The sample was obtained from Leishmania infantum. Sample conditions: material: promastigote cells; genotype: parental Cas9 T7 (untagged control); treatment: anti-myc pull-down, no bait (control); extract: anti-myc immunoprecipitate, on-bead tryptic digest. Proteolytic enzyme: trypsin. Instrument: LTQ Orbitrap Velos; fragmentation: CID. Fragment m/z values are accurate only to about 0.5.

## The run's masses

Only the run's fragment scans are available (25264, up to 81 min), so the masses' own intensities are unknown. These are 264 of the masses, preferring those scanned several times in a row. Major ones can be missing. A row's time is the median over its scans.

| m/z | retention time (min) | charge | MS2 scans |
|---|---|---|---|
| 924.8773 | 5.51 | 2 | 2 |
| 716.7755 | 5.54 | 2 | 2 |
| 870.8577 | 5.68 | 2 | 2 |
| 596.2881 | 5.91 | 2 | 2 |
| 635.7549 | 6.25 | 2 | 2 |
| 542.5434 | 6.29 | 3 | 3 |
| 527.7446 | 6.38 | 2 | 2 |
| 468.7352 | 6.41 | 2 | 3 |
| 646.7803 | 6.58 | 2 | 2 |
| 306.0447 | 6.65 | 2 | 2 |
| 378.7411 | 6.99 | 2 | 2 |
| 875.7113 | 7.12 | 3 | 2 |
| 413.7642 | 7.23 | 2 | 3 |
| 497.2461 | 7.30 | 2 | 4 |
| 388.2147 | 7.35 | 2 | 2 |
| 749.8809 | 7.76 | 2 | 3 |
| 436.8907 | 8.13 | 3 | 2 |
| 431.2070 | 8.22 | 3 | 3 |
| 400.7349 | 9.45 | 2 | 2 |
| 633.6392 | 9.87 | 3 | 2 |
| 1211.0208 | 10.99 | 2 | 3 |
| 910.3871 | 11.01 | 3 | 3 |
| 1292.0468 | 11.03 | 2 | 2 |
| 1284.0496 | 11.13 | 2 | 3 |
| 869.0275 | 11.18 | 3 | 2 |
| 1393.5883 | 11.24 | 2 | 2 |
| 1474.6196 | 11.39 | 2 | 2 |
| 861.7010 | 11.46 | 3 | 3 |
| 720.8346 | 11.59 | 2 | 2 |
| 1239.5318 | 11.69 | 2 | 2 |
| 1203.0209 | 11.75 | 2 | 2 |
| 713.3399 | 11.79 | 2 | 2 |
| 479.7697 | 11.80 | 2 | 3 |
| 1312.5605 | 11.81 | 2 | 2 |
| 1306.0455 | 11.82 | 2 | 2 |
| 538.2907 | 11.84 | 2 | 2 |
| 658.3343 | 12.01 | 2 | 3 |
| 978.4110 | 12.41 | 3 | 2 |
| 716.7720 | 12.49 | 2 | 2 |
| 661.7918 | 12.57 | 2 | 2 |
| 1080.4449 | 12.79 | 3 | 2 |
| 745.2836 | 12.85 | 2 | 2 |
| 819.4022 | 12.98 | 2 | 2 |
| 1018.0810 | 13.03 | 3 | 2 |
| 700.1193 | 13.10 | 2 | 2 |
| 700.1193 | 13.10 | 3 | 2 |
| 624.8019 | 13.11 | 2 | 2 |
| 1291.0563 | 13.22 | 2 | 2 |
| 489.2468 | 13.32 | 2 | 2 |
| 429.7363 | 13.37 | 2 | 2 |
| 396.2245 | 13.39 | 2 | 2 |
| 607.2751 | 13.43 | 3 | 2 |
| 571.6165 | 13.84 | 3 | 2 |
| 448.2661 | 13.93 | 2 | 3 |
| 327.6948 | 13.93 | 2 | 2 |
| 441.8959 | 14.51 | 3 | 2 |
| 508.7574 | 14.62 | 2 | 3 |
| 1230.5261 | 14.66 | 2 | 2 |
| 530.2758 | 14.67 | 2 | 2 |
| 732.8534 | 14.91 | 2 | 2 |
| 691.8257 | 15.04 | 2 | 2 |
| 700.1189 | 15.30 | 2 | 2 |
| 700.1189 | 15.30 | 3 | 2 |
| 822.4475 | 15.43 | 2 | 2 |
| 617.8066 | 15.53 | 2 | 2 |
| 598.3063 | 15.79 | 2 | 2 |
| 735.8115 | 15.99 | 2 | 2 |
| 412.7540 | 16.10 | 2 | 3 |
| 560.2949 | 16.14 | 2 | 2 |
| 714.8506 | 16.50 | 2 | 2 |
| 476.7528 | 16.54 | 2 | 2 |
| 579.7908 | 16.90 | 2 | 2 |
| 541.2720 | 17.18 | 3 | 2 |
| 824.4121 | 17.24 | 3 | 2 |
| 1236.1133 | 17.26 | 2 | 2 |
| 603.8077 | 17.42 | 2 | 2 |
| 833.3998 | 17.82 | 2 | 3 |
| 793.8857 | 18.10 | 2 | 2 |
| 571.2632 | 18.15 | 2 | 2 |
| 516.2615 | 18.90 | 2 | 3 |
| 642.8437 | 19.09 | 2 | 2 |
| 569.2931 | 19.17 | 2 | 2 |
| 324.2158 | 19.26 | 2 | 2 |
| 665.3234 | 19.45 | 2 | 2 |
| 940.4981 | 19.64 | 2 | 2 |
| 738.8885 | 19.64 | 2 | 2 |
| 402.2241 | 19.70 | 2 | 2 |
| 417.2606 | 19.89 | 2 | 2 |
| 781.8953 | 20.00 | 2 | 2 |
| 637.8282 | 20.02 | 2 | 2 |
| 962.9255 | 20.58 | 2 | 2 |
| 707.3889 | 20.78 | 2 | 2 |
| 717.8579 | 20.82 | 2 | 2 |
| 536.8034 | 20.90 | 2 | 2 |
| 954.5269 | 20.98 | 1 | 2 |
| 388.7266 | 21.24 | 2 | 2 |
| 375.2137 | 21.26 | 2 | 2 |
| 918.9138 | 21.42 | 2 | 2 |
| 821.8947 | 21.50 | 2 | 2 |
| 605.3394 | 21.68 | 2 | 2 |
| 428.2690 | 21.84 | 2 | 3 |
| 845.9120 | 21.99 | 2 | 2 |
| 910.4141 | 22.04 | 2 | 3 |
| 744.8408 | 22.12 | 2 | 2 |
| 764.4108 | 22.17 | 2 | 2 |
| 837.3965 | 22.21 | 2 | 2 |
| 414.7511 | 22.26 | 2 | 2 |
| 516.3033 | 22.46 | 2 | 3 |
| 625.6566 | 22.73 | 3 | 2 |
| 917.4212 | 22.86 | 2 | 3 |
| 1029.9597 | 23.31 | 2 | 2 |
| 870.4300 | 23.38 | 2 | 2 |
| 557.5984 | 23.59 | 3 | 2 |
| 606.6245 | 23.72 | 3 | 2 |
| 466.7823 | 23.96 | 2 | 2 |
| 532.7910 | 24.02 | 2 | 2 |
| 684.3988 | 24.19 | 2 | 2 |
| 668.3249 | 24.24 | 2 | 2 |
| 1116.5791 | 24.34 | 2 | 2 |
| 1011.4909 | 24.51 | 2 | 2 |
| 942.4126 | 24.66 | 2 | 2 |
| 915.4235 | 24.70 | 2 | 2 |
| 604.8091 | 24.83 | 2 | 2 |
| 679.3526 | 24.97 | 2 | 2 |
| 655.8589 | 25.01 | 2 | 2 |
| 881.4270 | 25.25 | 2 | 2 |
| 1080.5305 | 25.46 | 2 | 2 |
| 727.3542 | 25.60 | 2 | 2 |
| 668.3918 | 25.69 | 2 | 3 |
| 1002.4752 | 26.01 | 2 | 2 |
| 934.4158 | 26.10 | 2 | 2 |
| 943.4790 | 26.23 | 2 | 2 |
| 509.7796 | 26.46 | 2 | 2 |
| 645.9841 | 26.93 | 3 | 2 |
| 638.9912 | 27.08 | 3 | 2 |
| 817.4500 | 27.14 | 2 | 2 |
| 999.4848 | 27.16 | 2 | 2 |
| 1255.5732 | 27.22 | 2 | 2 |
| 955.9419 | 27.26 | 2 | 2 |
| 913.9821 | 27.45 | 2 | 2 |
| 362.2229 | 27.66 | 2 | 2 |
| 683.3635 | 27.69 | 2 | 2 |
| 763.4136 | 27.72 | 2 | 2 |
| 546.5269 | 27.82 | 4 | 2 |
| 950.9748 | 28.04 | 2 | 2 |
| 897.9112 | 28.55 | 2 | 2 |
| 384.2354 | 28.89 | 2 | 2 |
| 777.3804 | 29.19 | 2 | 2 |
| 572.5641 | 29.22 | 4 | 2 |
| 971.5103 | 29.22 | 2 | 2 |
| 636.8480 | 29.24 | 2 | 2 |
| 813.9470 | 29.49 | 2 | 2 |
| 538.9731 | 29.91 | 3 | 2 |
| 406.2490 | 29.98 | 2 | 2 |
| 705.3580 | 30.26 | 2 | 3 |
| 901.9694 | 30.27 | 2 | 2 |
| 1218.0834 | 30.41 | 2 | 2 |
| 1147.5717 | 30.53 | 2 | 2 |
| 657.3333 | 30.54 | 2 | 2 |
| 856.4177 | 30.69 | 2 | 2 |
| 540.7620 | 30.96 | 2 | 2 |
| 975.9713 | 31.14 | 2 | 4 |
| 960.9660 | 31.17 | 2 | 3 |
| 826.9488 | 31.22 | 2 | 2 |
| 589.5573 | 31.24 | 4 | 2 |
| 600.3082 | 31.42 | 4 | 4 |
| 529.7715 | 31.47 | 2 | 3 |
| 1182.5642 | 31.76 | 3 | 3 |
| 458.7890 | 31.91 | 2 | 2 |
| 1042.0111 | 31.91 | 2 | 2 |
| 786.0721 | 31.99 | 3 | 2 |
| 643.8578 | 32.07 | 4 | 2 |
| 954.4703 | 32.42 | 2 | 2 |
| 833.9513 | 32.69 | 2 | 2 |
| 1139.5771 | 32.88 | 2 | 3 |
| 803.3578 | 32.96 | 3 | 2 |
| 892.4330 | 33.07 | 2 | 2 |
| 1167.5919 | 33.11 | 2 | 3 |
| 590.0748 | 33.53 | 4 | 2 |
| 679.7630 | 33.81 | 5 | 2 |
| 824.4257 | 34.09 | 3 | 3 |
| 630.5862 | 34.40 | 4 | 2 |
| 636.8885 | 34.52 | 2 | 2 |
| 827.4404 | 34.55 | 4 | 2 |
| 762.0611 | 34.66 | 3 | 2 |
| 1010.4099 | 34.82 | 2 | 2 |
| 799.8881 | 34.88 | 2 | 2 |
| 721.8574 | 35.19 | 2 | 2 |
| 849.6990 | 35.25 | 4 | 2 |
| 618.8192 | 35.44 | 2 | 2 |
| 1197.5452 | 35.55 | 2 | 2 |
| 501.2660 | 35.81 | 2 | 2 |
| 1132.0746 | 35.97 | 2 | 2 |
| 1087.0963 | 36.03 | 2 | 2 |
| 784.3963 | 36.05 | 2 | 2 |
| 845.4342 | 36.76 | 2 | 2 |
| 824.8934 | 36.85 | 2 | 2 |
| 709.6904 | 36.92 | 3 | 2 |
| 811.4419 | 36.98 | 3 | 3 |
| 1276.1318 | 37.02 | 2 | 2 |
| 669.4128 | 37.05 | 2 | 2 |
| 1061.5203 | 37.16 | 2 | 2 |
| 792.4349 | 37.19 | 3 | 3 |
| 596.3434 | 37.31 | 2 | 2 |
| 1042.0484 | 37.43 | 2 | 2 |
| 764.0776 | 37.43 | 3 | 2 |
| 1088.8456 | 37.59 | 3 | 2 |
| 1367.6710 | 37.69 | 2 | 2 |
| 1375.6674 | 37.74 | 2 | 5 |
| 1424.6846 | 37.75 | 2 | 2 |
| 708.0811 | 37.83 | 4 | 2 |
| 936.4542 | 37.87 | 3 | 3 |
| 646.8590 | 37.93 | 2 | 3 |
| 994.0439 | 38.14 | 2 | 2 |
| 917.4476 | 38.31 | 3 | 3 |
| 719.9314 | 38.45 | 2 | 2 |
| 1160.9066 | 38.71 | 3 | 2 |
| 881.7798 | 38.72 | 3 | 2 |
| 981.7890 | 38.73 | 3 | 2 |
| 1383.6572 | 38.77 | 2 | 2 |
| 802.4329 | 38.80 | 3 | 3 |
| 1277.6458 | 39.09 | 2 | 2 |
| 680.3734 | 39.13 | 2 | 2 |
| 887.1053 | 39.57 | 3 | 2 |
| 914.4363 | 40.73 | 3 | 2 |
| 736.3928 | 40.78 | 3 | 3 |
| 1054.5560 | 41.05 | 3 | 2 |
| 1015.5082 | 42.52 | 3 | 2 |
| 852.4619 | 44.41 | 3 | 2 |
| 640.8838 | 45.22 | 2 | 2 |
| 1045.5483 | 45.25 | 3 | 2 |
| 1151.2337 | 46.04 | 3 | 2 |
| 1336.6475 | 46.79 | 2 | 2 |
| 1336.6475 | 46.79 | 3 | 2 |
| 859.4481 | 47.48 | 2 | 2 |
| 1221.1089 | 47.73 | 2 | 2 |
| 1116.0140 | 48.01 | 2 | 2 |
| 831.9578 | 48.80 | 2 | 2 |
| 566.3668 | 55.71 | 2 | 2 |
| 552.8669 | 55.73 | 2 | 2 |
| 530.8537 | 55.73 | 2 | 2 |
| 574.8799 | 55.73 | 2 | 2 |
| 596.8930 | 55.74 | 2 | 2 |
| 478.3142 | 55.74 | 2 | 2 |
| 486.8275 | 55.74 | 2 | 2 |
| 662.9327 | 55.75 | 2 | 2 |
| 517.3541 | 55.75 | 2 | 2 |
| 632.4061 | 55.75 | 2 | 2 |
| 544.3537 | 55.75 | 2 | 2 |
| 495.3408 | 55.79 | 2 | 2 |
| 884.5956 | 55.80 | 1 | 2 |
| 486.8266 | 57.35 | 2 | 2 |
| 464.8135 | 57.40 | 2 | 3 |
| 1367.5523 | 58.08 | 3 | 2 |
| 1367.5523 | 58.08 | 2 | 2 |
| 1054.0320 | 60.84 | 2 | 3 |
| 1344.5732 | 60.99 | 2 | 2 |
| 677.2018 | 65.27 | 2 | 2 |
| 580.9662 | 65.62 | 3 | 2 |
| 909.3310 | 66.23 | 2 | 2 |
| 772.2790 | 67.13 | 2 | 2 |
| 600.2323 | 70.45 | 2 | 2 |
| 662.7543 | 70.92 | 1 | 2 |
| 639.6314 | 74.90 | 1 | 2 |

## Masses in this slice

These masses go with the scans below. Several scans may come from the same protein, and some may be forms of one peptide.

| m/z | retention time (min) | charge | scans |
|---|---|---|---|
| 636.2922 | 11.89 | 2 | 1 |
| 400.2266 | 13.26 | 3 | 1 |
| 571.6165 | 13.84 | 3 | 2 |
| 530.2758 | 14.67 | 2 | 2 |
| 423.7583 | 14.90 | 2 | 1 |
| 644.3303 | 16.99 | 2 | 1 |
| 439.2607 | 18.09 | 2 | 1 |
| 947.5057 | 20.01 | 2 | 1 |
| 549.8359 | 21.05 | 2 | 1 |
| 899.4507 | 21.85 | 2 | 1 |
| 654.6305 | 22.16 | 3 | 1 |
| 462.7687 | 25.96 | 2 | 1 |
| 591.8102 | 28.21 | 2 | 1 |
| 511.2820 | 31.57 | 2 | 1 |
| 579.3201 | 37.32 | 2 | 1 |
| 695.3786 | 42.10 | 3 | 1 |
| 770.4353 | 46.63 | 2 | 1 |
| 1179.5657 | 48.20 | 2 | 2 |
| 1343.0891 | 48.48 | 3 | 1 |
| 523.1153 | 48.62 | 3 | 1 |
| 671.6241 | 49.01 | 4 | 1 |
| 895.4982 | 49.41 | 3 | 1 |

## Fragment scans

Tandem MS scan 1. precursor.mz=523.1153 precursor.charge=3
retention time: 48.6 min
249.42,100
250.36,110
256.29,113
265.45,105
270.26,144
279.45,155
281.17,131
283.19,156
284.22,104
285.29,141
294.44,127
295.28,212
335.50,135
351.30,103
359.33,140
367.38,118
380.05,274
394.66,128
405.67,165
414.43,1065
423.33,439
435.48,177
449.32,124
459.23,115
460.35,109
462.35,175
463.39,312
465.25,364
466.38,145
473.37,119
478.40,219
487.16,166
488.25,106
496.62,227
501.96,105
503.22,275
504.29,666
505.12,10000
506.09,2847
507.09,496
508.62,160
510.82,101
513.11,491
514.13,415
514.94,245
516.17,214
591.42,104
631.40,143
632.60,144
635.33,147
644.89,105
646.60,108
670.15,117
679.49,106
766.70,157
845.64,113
Interpreted peaks: none
Best hit: unknown

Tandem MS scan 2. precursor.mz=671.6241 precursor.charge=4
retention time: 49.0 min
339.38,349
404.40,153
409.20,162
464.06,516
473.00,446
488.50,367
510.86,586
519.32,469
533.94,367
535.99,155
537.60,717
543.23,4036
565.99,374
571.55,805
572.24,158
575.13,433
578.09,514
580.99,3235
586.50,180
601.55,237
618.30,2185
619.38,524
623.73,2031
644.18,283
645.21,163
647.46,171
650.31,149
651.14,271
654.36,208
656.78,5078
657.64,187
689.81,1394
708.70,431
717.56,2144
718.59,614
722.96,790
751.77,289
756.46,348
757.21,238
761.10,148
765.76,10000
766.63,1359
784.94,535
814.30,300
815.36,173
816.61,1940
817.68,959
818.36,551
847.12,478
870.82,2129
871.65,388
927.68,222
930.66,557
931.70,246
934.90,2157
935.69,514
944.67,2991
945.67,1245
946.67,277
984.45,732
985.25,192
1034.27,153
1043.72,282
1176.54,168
Interpreted peaks: 519.32 [y5]; 618.30 [y6]; 717.56 [y7]; 816.61 [y8]; 944.67 [y9]; 708.70 [b12++]; 765.76 [b13++]; 814.30 [b14++]; 543.23 [b14+++]; 870.82 [b15++]; 580.99 [b15+++]; 934.90 [b16++]; 623.73 [b16+++]; 656.78 [b17+++]; 689.81 [b18+++]; 927.68 [y9-NH3]; 619.38 [y6 isotope]; 718.59 [y7 isotope]; 817.68 [y8 isotope]; 945.67 [y9 isotope]
Best hit: HTLEIIHLLTDENPLQVVVDAVSK
How sure: near certain

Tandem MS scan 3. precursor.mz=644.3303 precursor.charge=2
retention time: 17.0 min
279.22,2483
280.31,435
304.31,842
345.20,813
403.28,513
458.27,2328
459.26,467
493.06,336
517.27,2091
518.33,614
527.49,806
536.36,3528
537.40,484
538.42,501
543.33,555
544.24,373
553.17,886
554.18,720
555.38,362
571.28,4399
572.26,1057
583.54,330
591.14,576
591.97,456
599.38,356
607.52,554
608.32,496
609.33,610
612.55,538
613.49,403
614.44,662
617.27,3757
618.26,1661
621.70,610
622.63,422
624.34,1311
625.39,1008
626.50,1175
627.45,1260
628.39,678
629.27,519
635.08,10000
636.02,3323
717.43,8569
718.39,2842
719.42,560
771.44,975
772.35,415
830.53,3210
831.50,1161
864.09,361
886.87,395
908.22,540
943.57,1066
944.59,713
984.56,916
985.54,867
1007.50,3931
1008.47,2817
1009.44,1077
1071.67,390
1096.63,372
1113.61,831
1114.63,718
Interpreted peaks: 304.31 [y2]; 403.28 [y3]; 517.27 [y4]; 717.43 [y6]; 830.53 [y7]; 943.57 [y8]; 1071.67 [y9]; 536.36 [y9++]; 345.20 [b3]; 458.27 [b4]; 571.28 [b5]; 771.44 [b7]; 984.56 [b9]; 1113.61 [b10]; 527.49 [y9-H2O++]; 624.34 [b6-H2O]; 1096.63 [b10-NH3]; 543.33 [a5]; 614.44 [a6]; 635.08 [precursor-H2O++]; 459.26 [b4 isotope]; 518.33 [y4 isotope]; 572.26 [b5 isotope]; 718.39 [y6 isotope]; 772.35 [b7 isotope]; 831.50 [y7 isotope]; 944.59 [y8 isotope]; 1114.63 [b10 isotope]
Best hit: SEQLIAENVER
How sure: near certain

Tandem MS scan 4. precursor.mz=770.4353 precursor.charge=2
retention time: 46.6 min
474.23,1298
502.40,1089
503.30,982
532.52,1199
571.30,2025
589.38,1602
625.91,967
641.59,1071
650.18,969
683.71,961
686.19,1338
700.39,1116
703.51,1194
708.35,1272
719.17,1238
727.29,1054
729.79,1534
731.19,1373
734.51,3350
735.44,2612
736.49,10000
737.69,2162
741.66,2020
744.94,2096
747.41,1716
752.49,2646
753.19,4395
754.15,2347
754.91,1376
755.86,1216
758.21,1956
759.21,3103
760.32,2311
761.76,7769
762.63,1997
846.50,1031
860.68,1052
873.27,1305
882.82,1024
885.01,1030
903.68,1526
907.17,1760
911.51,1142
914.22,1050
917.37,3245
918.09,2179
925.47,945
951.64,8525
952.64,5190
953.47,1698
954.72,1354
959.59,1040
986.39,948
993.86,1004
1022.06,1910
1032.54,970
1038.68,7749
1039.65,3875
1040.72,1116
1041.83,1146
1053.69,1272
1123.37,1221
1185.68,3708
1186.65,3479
Interpreted peaks: 951.64 [y9]; 1038.68 [y10]; 1185.68 [y11]; 650.18 [y12++]; 502.40 [b5]; 589.38 [b6]; 571.30 [b6-H2O]; 761.76 [precursor-H2O++]; 952.64 [y9 isotope]; 1039.65 [y10 isotope]; 1186.65 [y11 isotope]
Best hit: LGALFSPGAFLTAFK
How sure: very likely

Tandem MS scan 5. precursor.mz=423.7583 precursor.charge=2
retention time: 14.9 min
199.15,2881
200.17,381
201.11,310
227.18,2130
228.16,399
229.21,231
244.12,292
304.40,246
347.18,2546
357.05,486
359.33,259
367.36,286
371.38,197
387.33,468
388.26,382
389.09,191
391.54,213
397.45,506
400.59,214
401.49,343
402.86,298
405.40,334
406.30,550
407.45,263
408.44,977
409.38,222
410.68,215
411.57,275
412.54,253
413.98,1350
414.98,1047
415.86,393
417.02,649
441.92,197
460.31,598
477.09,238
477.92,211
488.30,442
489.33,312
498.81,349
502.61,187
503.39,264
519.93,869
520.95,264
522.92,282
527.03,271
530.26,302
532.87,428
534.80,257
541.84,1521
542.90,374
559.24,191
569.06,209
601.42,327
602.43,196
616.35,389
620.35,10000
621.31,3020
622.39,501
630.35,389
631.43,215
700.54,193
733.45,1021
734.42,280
Interpreted peaks: 620.35 [y5]; 733.45 [y6]; 227.18 [b2]; 488.30 [b4]; 199.15 [a2]; 621.31 [y5 isotope]; 734.42 [y6 isotope]
Best hit: IIC[Carbamidomethyl]TVIK
How sure: likely

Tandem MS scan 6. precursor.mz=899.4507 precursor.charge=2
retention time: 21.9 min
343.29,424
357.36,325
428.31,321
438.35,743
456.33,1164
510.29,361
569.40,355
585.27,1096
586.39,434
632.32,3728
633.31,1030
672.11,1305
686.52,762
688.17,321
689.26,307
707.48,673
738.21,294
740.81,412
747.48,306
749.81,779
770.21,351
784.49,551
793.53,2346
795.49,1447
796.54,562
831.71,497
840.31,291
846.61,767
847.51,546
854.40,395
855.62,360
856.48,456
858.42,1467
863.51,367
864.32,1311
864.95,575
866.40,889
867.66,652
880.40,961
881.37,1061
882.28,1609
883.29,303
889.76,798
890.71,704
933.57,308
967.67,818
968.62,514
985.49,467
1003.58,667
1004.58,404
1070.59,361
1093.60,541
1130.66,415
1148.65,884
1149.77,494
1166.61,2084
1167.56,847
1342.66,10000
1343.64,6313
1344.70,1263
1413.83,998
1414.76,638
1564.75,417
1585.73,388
Interpreted peaks: 632.32 [y6]; 795.49 [y7]; 866.40 [y8]; 967.67 [y9]; 1130.66 [y10]; 1342.66 [y12]; 672.11 [y12++]; 1413.83 [y13]; 707.48 [y13++]; 1585.73 [y15]; 793.53 [y15++]; 456.33 [b5]; 1003.58 [b10]; 1166.61 [b11]; 1564.75 [b15]; 438.35 [b5-H2O]; 985.49 [b10-H2O]; 1148.65 [b11-H2O]; 357.36 [a4]; 428.31 [a5]; 633.31 [y6 isotope]; 796.54 [y7 isotope]; 968.62 [y9 isotope]; 1004.58 [b10 isotope]; 1149.77 [b11-H2O isotope]; 1167.56 [b11 isotope]; 1343.64 [y12 isotope]; 1414.76 [y13 isotope]
Best hit: VITAAPDYTAYPSDVSK
How sure: near certain

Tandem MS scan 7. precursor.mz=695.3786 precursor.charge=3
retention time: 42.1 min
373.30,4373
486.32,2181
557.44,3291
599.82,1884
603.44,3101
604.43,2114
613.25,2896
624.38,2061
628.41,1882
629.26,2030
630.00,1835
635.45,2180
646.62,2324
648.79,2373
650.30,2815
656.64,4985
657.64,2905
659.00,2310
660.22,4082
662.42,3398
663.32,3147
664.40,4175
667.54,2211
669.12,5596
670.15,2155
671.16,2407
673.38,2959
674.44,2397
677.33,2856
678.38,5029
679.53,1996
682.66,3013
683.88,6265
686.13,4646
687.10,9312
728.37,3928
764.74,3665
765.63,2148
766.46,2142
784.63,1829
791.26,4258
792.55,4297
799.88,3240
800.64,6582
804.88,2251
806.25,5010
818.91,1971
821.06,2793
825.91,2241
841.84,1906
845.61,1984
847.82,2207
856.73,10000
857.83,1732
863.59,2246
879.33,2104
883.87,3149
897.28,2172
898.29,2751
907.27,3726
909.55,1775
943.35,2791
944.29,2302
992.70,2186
Interpreted peaks: 486.32 [y4]; 628.41 [y6]; 821.06 [y15++]; 799.88 [b16++]; 907.27 [b18++]; 373.30 [y3 or b4]; 557.44 [y5 or b6]; 764.74 [y14++ or b15++]; 856.73 [y16++ or b17++]
Best hit: VADSALLTC[Carbamidomethyl]LAQVNAAITPR
How sure: very likely

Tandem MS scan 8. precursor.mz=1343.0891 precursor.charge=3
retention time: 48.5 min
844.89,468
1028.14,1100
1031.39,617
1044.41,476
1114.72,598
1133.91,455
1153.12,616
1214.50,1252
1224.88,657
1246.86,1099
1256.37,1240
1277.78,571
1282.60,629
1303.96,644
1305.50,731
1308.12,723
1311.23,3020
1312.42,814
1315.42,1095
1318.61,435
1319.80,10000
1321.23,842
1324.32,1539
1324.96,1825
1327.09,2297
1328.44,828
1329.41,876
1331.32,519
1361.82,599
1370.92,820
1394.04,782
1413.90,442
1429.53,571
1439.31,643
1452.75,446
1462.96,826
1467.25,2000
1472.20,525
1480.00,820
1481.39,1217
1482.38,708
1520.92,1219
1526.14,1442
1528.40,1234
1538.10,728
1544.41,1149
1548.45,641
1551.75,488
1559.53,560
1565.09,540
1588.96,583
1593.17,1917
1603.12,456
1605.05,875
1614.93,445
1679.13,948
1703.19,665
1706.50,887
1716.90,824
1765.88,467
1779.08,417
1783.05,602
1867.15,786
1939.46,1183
Interpreted peaks: 1256.37 [y22++]; 1329.41 [b25++]; 1706.50 [y31-H2O++]
Best hit: AILLSVAGNDGFEDIALHLLNFVHPNIVELLAKNEVK selected as M+1
How sure: long shot
Alternatives: PRYAAFAVAAHAPVLGLILLGSIVAYVGTM[Oxidation]RYIPNVAR (long shot); YMYIPM[Oxidation]GGRSRVALSVLPIFLFIAVWHDPALHLVK selected as M+1 (long shot); YM[Oxidation]YIPMGGRSRVALSVLPIFLFIAVWHDPALHLVK selected as M+1 (long shot)

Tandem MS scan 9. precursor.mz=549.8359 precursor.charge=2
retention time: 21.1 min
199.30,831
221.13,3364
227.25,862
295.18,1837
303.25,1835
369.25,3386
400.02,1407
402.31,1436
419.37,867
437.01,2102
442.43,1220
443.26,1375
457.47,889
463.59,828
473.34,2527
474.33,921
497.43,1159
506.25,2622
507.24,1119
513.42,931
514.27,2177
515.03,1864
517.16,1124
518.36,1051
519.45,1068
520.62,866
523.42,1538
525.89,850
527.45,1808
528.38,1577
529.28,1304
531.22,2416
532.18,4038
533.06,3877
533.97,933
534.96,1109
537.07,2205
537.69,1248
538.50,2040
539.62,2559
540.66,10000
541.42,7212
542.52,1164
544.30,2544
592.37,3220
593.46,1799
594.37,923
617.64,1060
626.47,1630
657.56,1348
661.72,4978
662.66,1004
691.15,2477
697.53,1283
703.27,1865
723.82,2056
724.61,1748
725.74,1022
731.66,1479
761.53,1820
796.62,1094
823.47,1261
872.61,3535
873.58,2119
Interpreted peaks: 303.25 [y2]; 402.31 [y3]; 473.34 [y4]; 544.30 [y5]; 657.56 [y6]; 872.61 [y8]; 437.01 [y8++]; 227.25 [b2]; 442.43 [b4]; 626.47 [b6]; 697.53 [b7]; 796.62 [b8]; 199.30 [a2]; 540.66 [precursor-H2O++]; 474.33 [y4 isotope]; 873.58 [y8 isotope]
Best hit: LLSQLAAVQR
How sure: near certain

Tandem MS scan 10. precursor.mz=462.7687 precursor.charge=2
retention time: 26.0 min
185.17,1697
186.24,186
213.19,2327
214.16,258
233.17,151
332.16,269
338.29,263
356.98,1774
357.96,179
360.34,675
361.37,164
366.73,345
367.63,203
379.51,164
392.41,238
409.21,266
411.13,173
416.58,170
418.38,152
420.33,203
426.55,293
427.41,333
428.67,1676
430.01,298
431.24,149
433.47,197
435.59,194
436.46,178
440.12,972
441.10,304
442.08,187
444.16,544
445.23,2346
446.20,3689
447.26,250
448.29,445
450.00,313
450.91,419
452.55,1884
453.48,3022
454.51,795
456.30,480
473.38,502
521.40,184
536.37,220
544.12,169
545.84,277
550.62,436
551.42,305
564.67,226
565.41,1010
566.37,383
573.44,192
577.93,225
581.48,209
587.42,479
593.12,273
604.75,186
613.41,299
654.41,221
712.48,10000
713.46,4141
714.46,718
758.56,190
Interpreted peaks: 338.29 [y2]; 565.41 [y4]; 712.48 [y5]; 356.98 [y5++]; 213.19 [b2]; 360.34 [b3]; 473.38 [b4]; 587.42 [b5]; 185.17 [a2]; 453.48 [precursor-H2O++]; 361.37 [b3 isotope]; 566.37 [y4 isotope]; 713.46 [y5 isotope]
Best hit: LVFLNYR
How sure: very likely

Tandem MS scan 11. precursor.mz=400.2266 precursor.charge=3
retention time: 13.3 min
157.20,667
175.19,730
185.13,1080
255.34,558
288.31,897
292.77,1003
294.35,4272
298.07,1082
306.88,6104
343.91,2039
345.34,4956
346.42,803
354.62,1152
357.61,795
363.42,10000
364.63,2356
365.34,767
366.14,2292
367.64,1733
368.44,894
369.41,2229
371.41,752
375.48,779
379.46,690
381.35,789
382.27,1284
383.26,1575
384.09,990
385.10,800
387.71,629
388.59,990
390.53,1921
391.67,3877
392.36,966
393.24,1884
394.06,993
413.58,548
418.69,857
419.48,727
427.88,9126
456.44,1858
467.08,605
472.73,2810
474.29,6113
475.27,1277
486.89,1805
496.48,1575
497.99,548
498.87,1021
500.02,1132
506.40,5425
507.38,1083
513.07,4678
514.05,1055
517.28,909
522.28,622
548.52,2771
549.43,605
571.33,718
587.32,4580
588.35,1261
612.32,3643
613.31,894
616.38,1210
Interpreted peaks: 175.19 [y1]; 288.31 [y2]; 345.34 [y3]; 474.29 [y4]; 587.32 [y5]; 294.35 [y5++]; 343.91 [y6++]; 379.46 [y7++]; 612.32 [b7]; 306.88 [b7++]; 363.42 [b8++]; 427.88 [b9++]; 456.44 [b10++]; 513.07 [b11++]; 157.20 [y1-H2O]; 475.27 [y4 isotope]; 588.35 [y5 isotope]; 613.31 [b7 isotope]
Best hit: RGNGGAVLEGIR
How sure: near certain

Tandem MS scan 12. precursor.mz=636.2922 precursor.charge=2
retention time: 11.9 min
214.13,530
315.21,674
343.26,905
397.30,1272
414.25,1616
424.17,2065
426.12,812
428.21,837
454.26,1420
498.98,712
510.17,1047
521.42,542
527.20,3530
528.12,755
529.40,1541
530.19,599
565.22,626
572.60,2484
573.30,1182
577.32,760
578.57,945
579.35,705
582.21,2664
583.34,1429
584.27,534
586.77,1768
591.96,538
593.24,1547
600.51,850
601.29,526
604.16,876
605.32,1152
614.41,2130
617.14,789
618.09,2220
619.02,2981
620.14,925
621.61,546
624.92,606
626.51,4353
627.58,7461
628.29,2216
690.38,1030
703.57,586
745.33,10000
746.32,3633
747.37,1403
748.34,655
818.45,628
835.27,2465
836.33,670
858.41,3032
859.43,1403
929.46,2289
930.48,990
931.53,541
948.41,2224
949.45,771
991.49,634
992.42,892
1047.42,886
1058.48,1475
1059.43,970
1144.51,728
Interpreted peaks: 454.26 [y3]; 582.21 [y4]; 745.33 [y5]; 858.41 [y6]; 929.46 [y7]; 1058.48 [y8]; 586.77 [y9++]; 214.13 [b2]; 343.26 [b3]; 414.25 [b4]; 527.20 [b5]; 690.38 [b6]; 818.45 [b7]; 565.22 [y4-NH3]; 397.30 [b4-NH3]; 948.41 [b8-NH3]; 315.21 [a3]; 627.58 [precursor-H2O++]; 528.12 [b5 isotope]; 746.32 [y5 isotope]; 859.43 [y6 isotope]; 930.48 [y7 isotope]; 949.45 [b8-NH3 isotope]; 1059.43 [y8 isotope]
Best hit: VNEAIYQM[Oxidation]C[Carbamidomethyl]K
How sure: near certain

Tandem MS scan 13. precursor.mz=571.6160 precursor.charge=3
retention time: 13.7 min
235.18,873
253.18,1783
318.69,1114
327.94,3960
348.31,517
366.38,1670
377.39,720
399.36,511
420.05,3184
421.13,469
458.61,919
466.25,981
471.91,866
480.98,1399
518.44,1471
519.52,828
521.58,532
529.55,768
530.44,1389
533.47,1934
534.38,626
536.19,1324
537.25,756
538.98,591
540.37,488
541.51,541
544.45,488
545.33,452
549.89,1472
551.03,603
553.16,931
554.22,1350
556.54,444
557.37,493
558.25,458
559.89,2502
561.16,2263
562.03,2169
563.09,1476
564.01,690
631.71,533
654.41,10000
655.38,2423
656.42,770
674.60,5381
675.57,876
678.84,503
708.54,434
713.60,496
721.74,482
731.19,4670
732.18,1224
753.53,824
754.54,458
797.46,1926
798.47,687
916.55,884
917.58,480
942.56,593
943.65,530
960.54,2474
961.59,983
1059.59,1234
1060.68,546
Interpreted peaks: 557.37 [y5]; 654.41 [y6]; 327.94 [y6++]; 753.53 [y7]; 377.39 [y7++]; 916.55 [y8]; 674.60 [y13++]; 731.19 [y14++]; 533.47 [y15+++]; 253.18 [b2]; 366.38 [b3]; 554.22 [b5]; 797.46 [b8]; 399.36 [b8++]; 960.54 [b9]; 480.98 [b9++]; 1059.59 [b10]; 530.44 [b10++]; 540.37 [y5-NH3]; 235.18 [b2-H2O]; 942.56 [b9-H2O]; 471.91 [b9-H2O++]; 754.54 [y7 isotope]; 798.47 [b8 isotope]; 917.58 [y8 isotope]; 961.59 [b9 isotope]; 1060.68 [b10 isotope]
Best hit: DHISTTAAYVPHTSGR
How sure: near certain

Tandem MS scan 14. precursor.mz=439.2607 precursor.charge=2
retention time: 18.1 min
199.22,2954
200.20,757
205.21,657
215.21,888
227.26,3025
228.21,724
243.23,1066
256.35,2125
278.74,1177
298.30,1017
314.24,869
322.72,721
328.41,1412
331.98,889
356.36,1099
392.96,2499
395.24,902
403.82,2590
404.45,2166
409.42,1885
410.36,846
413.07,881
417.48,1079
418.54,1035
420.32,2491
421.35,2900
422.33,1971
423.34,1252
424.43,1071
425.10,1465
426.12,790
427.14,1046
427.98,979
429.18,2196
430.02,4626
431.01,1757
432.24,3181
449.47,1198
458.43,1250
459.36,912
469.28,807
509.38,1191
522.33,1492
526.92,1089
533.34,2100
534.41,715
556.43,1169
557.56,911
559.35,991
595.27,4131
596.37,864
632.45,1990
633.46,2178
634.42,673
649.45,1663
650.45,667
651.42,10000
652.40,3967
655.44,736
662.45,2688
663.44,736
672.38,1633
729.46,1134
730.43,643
Interpreted peaks: 409.42 [y3]; 522.33 [y4]; 651.42 [y5]; 227.26 [b2]; 356.36 [b3]; 469.28 [b4]; 632.45 [b5]; 199.22 [a2]; 430.02 [precursor-H2O++]; 652.40 [y5 isotope]
Best hit: IIEIYAR
How sure: very likely

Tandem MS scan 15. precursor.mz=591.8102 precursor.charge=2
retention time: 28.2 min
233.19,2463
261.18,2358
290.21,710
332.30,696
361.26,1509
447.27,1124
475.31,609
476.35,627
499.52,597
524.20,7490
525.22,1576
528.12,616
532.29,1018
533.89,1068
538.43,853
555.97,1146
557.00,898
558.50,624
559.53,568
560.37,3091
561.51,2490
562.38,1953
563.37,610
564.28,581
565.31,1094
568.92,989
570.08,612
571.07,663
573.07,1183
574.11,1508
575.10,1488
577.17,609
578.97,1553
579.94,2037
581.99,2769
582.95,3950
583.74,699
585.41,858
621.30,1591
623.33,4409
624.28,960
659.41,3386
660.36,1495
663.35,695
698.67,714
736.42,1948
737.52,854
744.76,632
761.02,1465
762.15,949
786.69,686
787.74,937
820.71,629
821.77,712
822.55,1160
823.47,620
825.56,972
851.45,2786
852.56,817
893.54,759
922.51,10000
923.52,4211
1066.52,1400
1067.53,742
Interpreted peaks: 290.21 [y2]; 361.26 [y3]; 524.20 [y4]; 623.33 [y5]; 736.42 [y6]; 851.45 [y7]; 922.51 [y8]; 261.18 [b2]; 332.30 [b3]; 447.27 [b4]; 560.37 [b5]; 659.41 [b6]; 822.55 [b7]; 893.54 [b8]; 233.19 [a2]; 532.29 [a5]; 582.95 [precursor-H2O++]; 525.22 [y4 isotope]; 624.28 [y5 isotope]; 660.36 [b6 isotope]; 737.52 [y6 isotope]; 823.47 [b7 isotope]; 852.56 [y7 isotope]; 923.52 [y8 isotope]
Best hit: FLADLVYADR
How sure: near certain

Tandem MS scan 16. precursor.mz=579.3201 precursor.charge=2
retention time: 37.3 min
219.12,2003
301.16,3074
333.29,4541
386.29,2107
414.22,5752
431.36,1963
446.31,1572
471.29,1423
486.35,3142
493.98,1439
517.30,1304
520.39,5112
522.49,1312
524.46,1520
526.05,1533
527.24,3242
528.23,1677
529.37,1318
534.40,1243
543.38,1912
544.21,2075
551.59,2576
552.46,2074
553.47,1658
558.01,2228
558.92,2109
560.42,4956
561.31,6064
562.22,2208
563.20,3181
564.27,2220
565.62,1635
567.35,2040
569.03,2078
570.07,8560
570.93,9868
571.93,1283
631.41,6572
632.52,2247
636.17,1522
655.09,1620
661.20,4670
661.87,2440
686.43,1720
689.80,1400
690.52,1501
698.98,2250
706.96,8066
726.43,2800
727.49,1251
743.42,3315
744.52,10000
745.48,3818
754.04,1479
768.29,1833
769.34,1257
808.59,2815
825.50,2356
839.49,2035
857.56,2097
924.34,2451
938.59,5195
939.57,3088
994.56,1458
Interpreted peaks: 333.29 [y2]; 446.31 [y3]; 517.30 [y4]; 631.41 [y5]; 744.52 [y6]; 857.56 [y7]; 486.35 [y8++]; 301.16 [b3]; 414.22 [b4]; 527.24 [b5]; 825.50 [b8]; 994.56 [b9-NH3]; 386.29 [a4]; 570.07 [precursor-H2O++]; 632.52 [y5 isotope]; 745.48 [y6 isotope]
Best hit: DANLLNALWK
How sure: near certain

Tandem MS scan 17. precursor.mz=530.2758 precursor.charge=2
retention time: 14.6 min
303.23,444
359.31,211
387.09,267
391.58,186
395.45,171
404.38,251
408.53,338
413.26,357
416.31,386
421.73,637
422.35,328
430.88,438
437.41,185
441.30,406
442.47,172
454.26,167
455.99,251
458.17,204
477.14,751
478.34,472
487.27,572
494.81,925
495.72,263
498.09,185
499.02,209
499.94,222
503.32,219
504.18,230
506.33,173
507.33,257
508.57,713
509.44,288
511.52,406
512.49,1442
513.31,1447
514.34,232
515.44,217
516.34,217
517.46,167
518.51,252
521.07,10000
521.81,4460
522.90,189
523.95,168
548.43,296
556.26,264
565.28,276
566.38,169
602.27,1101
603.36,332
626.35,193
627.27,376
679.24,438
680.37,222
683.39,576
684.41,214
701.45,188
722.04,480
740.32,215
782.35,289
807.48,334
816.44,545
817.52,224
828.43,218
Interpreted peaks: 303.23 [y2]; 416.31 [y3]; 487.27 [y4]; 602.27 [y5]; 816.44 [y7]; 458.17 [b4]; 556.26 [b5-NH3]; 627.27 [b6-NH3]; 740.32 [b7-NH3]; 521.07 [precursor-H2O++]; 603.36 [y5 isotope]; 817.52 [y7 isotope]
Best hit: QDTIDALQR
How sure: near certain

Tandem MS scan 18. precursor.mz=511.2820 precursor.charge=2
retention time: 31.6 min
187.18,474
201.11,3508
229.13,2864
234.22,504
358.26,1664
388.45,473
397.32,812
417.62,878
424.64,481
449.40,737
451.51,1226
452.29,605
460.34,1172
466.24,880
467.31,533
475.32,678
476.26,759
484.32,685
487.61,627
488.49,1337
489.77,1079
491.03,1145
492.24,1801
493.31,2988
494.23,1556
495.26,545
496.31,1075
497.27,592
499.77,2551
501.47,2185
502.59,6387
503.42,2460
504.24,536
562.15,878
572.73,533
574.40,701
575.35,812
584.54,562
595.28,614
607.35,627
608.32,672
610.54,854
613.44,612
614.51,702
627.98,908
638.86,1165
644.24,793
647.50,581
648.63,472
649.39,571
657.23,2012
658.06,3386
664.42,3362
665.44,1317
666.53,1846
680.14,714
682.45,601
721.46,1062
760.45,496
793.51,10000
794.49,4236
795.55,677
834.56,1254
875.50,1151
Interpreted peaks: 460.34 [y4]; 607.35 [y5]; 664.42 [y6]; 793.51 [y7]; 229.13 [b2]; 358.26 [b3]; 562.15 [b5]; 649.39 [b6]; 875.50 [b8]; 647.50 [y6-NH3]; 201.11 [a2]; 397.32 [y7++ or b4-H2O]; 502.59 [precursor-H2O++]; 665.44 [y6 isotope]; 794.49 [y7 isotope]
Best hit: DIEGFSLLK
How sure: near certain

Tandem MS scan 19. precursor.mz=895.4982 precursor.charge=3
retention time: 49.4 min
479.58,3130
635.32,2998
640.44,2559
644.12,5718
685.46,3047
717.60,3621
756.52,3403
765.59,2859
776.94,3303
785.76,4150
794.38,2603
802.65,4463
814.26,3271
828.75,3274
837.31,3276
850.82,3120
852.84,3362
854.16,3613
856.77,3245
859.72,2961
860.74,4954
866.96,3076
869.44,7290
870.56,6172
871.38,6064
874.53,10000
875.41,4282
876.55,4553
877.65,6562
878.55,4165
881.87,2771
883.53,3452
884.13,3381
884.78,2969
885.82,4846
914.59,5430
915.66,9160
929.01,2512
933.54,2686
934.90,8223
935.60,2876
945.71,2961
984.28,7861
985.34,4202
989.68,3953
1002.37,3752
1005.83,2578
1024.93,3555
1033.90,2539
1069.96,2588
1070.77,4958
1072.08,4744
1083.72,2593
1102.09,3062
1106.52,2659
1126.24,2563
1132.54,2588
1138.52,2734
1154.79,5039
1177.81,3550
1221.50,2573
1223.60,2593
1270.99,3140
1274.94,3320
Interpreted peaks: 717.60 [y7]; 1154.79 [y11]; 635.32 [y12++]; 1102.09 [y20++]; 1223.60 [y22++]; 479.58 [b8++]; 1070.77 [b9]; 644.12 [b11++]; 765.59 [b13++]; 814.26 [b14++]; 934.90 [b16++]; 984.28 [b17++]; 1033.90 [b18++]
Best hit: HTLEIIHLLTDENPLQVVVDAVSK selected as M+1
How sure: likely
Alternatives: HTLEIIHLLTDEN[Deamidated]PLQVVVDAVSK (long shot); HTLEIIHLLTDENPLQ[Deamidated]VVVDAVSK (long shot)
The 1 Da shift has two readings: isotope or deamidation.

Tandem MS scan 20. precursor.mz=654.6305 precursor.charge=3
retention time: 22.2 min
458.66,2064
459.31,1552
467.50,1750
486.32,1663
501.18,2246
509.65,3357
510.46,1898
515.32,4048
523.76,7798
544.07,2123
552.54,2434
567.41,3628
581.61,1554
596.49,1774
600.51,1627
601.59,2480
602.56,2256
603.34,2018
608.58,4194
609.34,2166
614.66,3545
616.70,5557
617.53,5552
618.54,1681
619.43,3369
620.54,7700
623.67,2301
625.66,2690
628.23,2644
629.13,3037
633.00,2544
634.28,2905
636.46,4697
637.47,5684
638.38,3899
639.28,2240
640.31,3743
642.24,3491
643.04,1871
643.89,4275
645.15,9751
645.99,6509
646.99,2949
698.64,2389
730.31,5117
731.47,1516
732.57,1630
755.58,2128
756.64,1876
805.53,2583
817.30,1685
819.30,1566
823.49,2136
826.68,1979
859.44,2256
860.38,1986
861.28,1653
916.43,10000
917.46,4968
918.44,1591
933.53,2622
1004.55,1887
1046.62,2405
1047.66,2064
Interpreted peaks: 567.41 [y4]; 730.31 [y5]; 859.44 [y6]; 916.43 [y7]; 515.32 [y8++]; 625.66 [y10++]; 486.32 [b4]; 933.53 [b8]; 467.50 [b8++]; 1046.62 [b9]; 523.76 [b9++]; 552.54 [b10++]; 698.64 [b12++]; 731.47 [y5 isotope]; 917.46 [y7 isotope]
Best hit: YNHALNYGIGEYDYNR
How sure: near certain

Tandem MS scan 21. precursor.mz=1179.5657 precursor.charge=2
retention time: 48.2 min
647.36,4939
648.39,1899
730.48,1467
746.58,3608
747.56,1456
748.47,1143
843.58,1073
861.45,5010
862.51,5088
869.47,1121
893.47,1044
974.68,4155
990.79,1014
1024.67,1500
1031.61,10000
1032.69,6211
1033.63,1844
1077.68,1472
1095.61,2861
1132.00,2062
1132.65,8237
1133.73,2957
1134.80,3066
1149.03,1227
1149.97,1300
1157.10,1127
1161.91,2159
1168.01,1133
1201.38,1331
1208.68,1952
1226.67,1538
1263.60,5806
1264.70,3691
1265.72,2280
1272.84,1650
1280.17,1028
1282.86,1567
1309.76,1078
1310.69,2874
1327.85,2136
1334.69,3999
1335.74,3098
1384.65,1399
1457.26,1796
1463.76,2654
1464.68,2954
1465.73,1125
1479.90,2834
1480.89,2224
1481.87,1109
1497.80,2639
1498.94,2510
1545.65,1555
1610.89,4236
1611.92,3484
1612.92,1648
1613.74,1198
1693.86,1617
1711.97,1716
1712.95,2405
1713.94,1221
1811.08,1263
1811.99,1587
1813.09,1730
Interpreted peaks: 647.36 [y7]; 746.58 [y8]; 861.45 [y9]; 974.68 [y10]; 1031.61 [y11]; 1132.65 [y12]; 1263.60 [y13]; 1334.69 [y14]; 1463.76 [y15]; 1610.89 [y16]; 862.51 [y17++]; 748.47 [b7]; 1024.67 [b9]; 1095.61 [b10]; 1226.67 [b11]; 1327.85 [b12]; 1384.65 [b13]; 1497.80 [b14]; 1711.97 [b16]; 730.48 [b7-H2O]; 1077.68 [b10-H2O]; 1208.68 [b11-H2O]; 1309.76 [b12-H2O]; 1693.86 [b16-H2O]; 648.39 [y7 isotope]; 747.56 [y8 isotope]; 1032.69 [y11 isotope]; 1133.73 [y12 isotope]; 1264.70 [y13 isotope]; 1335.74 [y14 isotope]; 1464.68 [y15 isotope]; 1498.94 [b14 isotope]; 1611.92 [y16 isotope]
Best hit: FSEALSLFEAMTGIDVGEGDAAK
How sure: near certain

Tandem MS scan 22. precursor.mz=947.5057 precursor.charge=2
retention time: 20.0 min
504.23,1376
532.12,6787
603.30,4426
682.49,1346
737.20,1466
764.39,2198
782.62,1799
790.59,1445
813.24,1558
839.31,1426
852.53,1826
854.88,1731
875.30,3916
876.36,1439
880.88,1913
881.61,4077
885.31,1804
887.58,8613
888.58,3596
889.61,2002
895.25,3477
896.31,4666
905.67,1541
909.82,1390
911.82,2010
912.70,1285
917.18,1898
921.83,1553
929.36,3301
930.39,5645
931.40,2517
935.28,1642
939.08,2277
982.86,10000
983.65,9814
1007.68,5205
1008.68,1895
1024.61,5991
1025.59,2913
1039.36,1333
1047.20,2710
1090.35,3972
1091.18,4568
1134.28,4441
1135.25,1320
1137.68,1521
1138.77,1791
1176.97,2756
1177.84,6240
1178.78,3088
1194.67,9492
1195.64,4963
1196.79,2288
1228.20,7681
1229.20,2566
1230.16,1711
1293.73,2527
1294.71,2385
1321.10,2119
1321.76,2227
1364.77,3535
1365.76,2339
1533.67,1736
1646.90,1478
Interpreted peaks: 790.59 [y7]; 887.58 [y8]; 1024.61 [y9]; 1137.68 [y10]; 1194.67 [y11]; 1293.73 [y12]; 1364.77 [y13]; 1007.68 [b11]; 1533.67 [b16]; 1646.90 [b17]; 682.49 [b8-H2O]; 852.53 [b10-H2O]; 888.58 [y8 isotope]; 1008.68 [b11 isotope]; 1025.59 [y9 isotope]; 1195.64 [y11 isotope]; 1294.71 [y12 isotope]; 1365.76 [y13 isotope]
Best hit: ANGSTVAVGIHPSNVEITK
How sure: near certain

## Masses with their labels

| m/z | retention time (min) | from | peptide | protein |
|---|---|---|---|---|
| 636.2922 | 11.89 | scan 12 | VNEAIYQM[Oxidation]C[Carbamidomethyl]K | 40S ribosomal protein S5 (A0A381MCG8) |
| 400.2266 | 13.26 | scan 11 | RGNGGAVLEGIR | Kinesin-like protein (A0A6L0XIJ3) |
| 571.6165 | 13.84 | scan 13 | DHISTTAAYVPHTSGR | 40S ribosomal protein S5 (A0A381MCG8) |
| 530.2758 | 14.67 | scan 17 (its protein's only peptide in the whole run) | QDTIDALQR | Hypothetical_protein_-_conserved (A0A6L0WRD2) (rests on one peptide) |
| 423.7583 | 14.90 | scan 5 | IIC[Carbamidomethyl]TVIK (uncertain) | Kinesin-like protein (A0A6L0XIJ3), if the peptide is right |
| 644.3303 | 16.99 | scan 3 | SEQLIAENVER | Paraflagellar rod protein 2C (A0A381MH18) |
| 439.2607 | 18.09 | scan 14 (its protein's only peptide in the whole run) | IIEIYAR | Cytochrome_oxidase_subunit_IV_-_putative (A0A6L0WV11) (rests on one peptide) |
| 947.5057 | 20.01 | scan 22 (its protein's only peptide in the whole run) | ANGSTVAVGIHPSNVEITK | 60S_ribosomal_protein_L26_-_putative (A0A6L0XFM0) (rests on one peptide) |
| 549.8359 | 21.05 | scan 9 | LLSQLAAVQR | Cytoplasmic_dynein_1_heavy_chain_(DYNC1H1)_-_puta tive (A0A6L0XGB6) |
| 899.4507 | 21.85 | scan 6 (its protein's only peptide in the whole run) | VITAAPDYTAYPSDVSK | Hypothetical_protein_-_conserved (A0A6L0X306) (rests on one peptide) |
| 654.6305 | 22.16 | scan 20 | YNHALNYGIGEYDYNR | Uncharacterized protein (A4I2Z6) |
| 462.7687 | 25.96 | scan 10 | LVFLNYR | Putative ribosomal protein L11 (A4I318) |
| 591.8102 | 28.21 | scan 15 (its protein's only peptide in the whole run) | FLADLVYADR | V-type proton ATPase subunit H (A0A6L0XCW4) (rests on one peptide) |
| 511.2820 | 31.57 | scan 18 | DIEGFSLLK | Uncharacterized protein (A4I2Z6) |
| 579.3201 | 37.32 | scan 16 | DANLLNALWK | Putative ribosomal protein L11 (A4I318) |
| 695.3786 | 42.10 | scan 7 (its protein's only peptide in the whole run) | VADSALLTC[Carbamidomethyl]LAQVNAAITPR | Hypothetical_protein_-_conserved (A0A6L0XK53) (rests on one peptide) |
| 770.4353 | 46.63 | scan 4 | LGALFSPGAFLTAFK | Cytoplasmic_dynein_1_heavy_chain_(DYNC1H1)_-_puta tive (A0A6L0XGB6) |
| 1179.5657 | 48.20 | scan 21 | FSEALSLFEAMTGIDVGEGDAAK | Kinesin-like protein (A0A6L0XIJ3) |
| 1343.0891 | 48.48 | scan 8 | AILLSVAGNDGFEDIALHLLNFVHPNIVELLAKNEVK selected as M+1 (only a guess) | - |
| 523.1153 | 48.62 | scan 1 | unassigned | - |
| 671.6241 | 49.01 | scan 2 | HTLEIIHLLTDENPLQVVVDAVSK | 40S ribosomal protein S5 (A0A381MCG8) |
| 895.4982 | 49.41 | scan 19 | HTLEIIHLLTDENPLQVVVDAVSK selected as M+1 (uncertain) | 40S ribosomal protein S5 (A0A381MCG8) |

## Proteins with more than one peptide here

- Scans 2, 12, 13 and 19: 3 peptides of 40S ribosomal protein S5 (LINJ_11_0960, A0A381MCG8). These scans cover residues 26-41, 81-104 and 133-142 of its 190 residues.
- Scans 4 and 9: 2 peptides of Cytoplasmic_dynein_1_heavy_chain_(DYNC1H1)_-_puta tive (LINF_220017100, A0A6L0XGB6). These scans cover residues 2099-2108 and 5461-5475 of its 5660 residues.
- Scans 10 and 16: 2 peptides of Putative ribosomal protein L11 (LINJ_27_2140, A4I318). These scans cover residues 261-270 and 308-314 of its 345 residues.
- Scans 11 and 21: 2 peptides of Kinesin-like protein (LINF_190007400, A0A6L0XIJ3). These scans cover residues 51-62 and 255-277 of its 841 residues. Scan 5 may belong here too.
- Scans 18 and 20: 2 peptides of Uncharacterized protein (LINJ_27_1800, A4I2Z6). These scans cover residues 628-636 and 958-973 of its 1327 residues.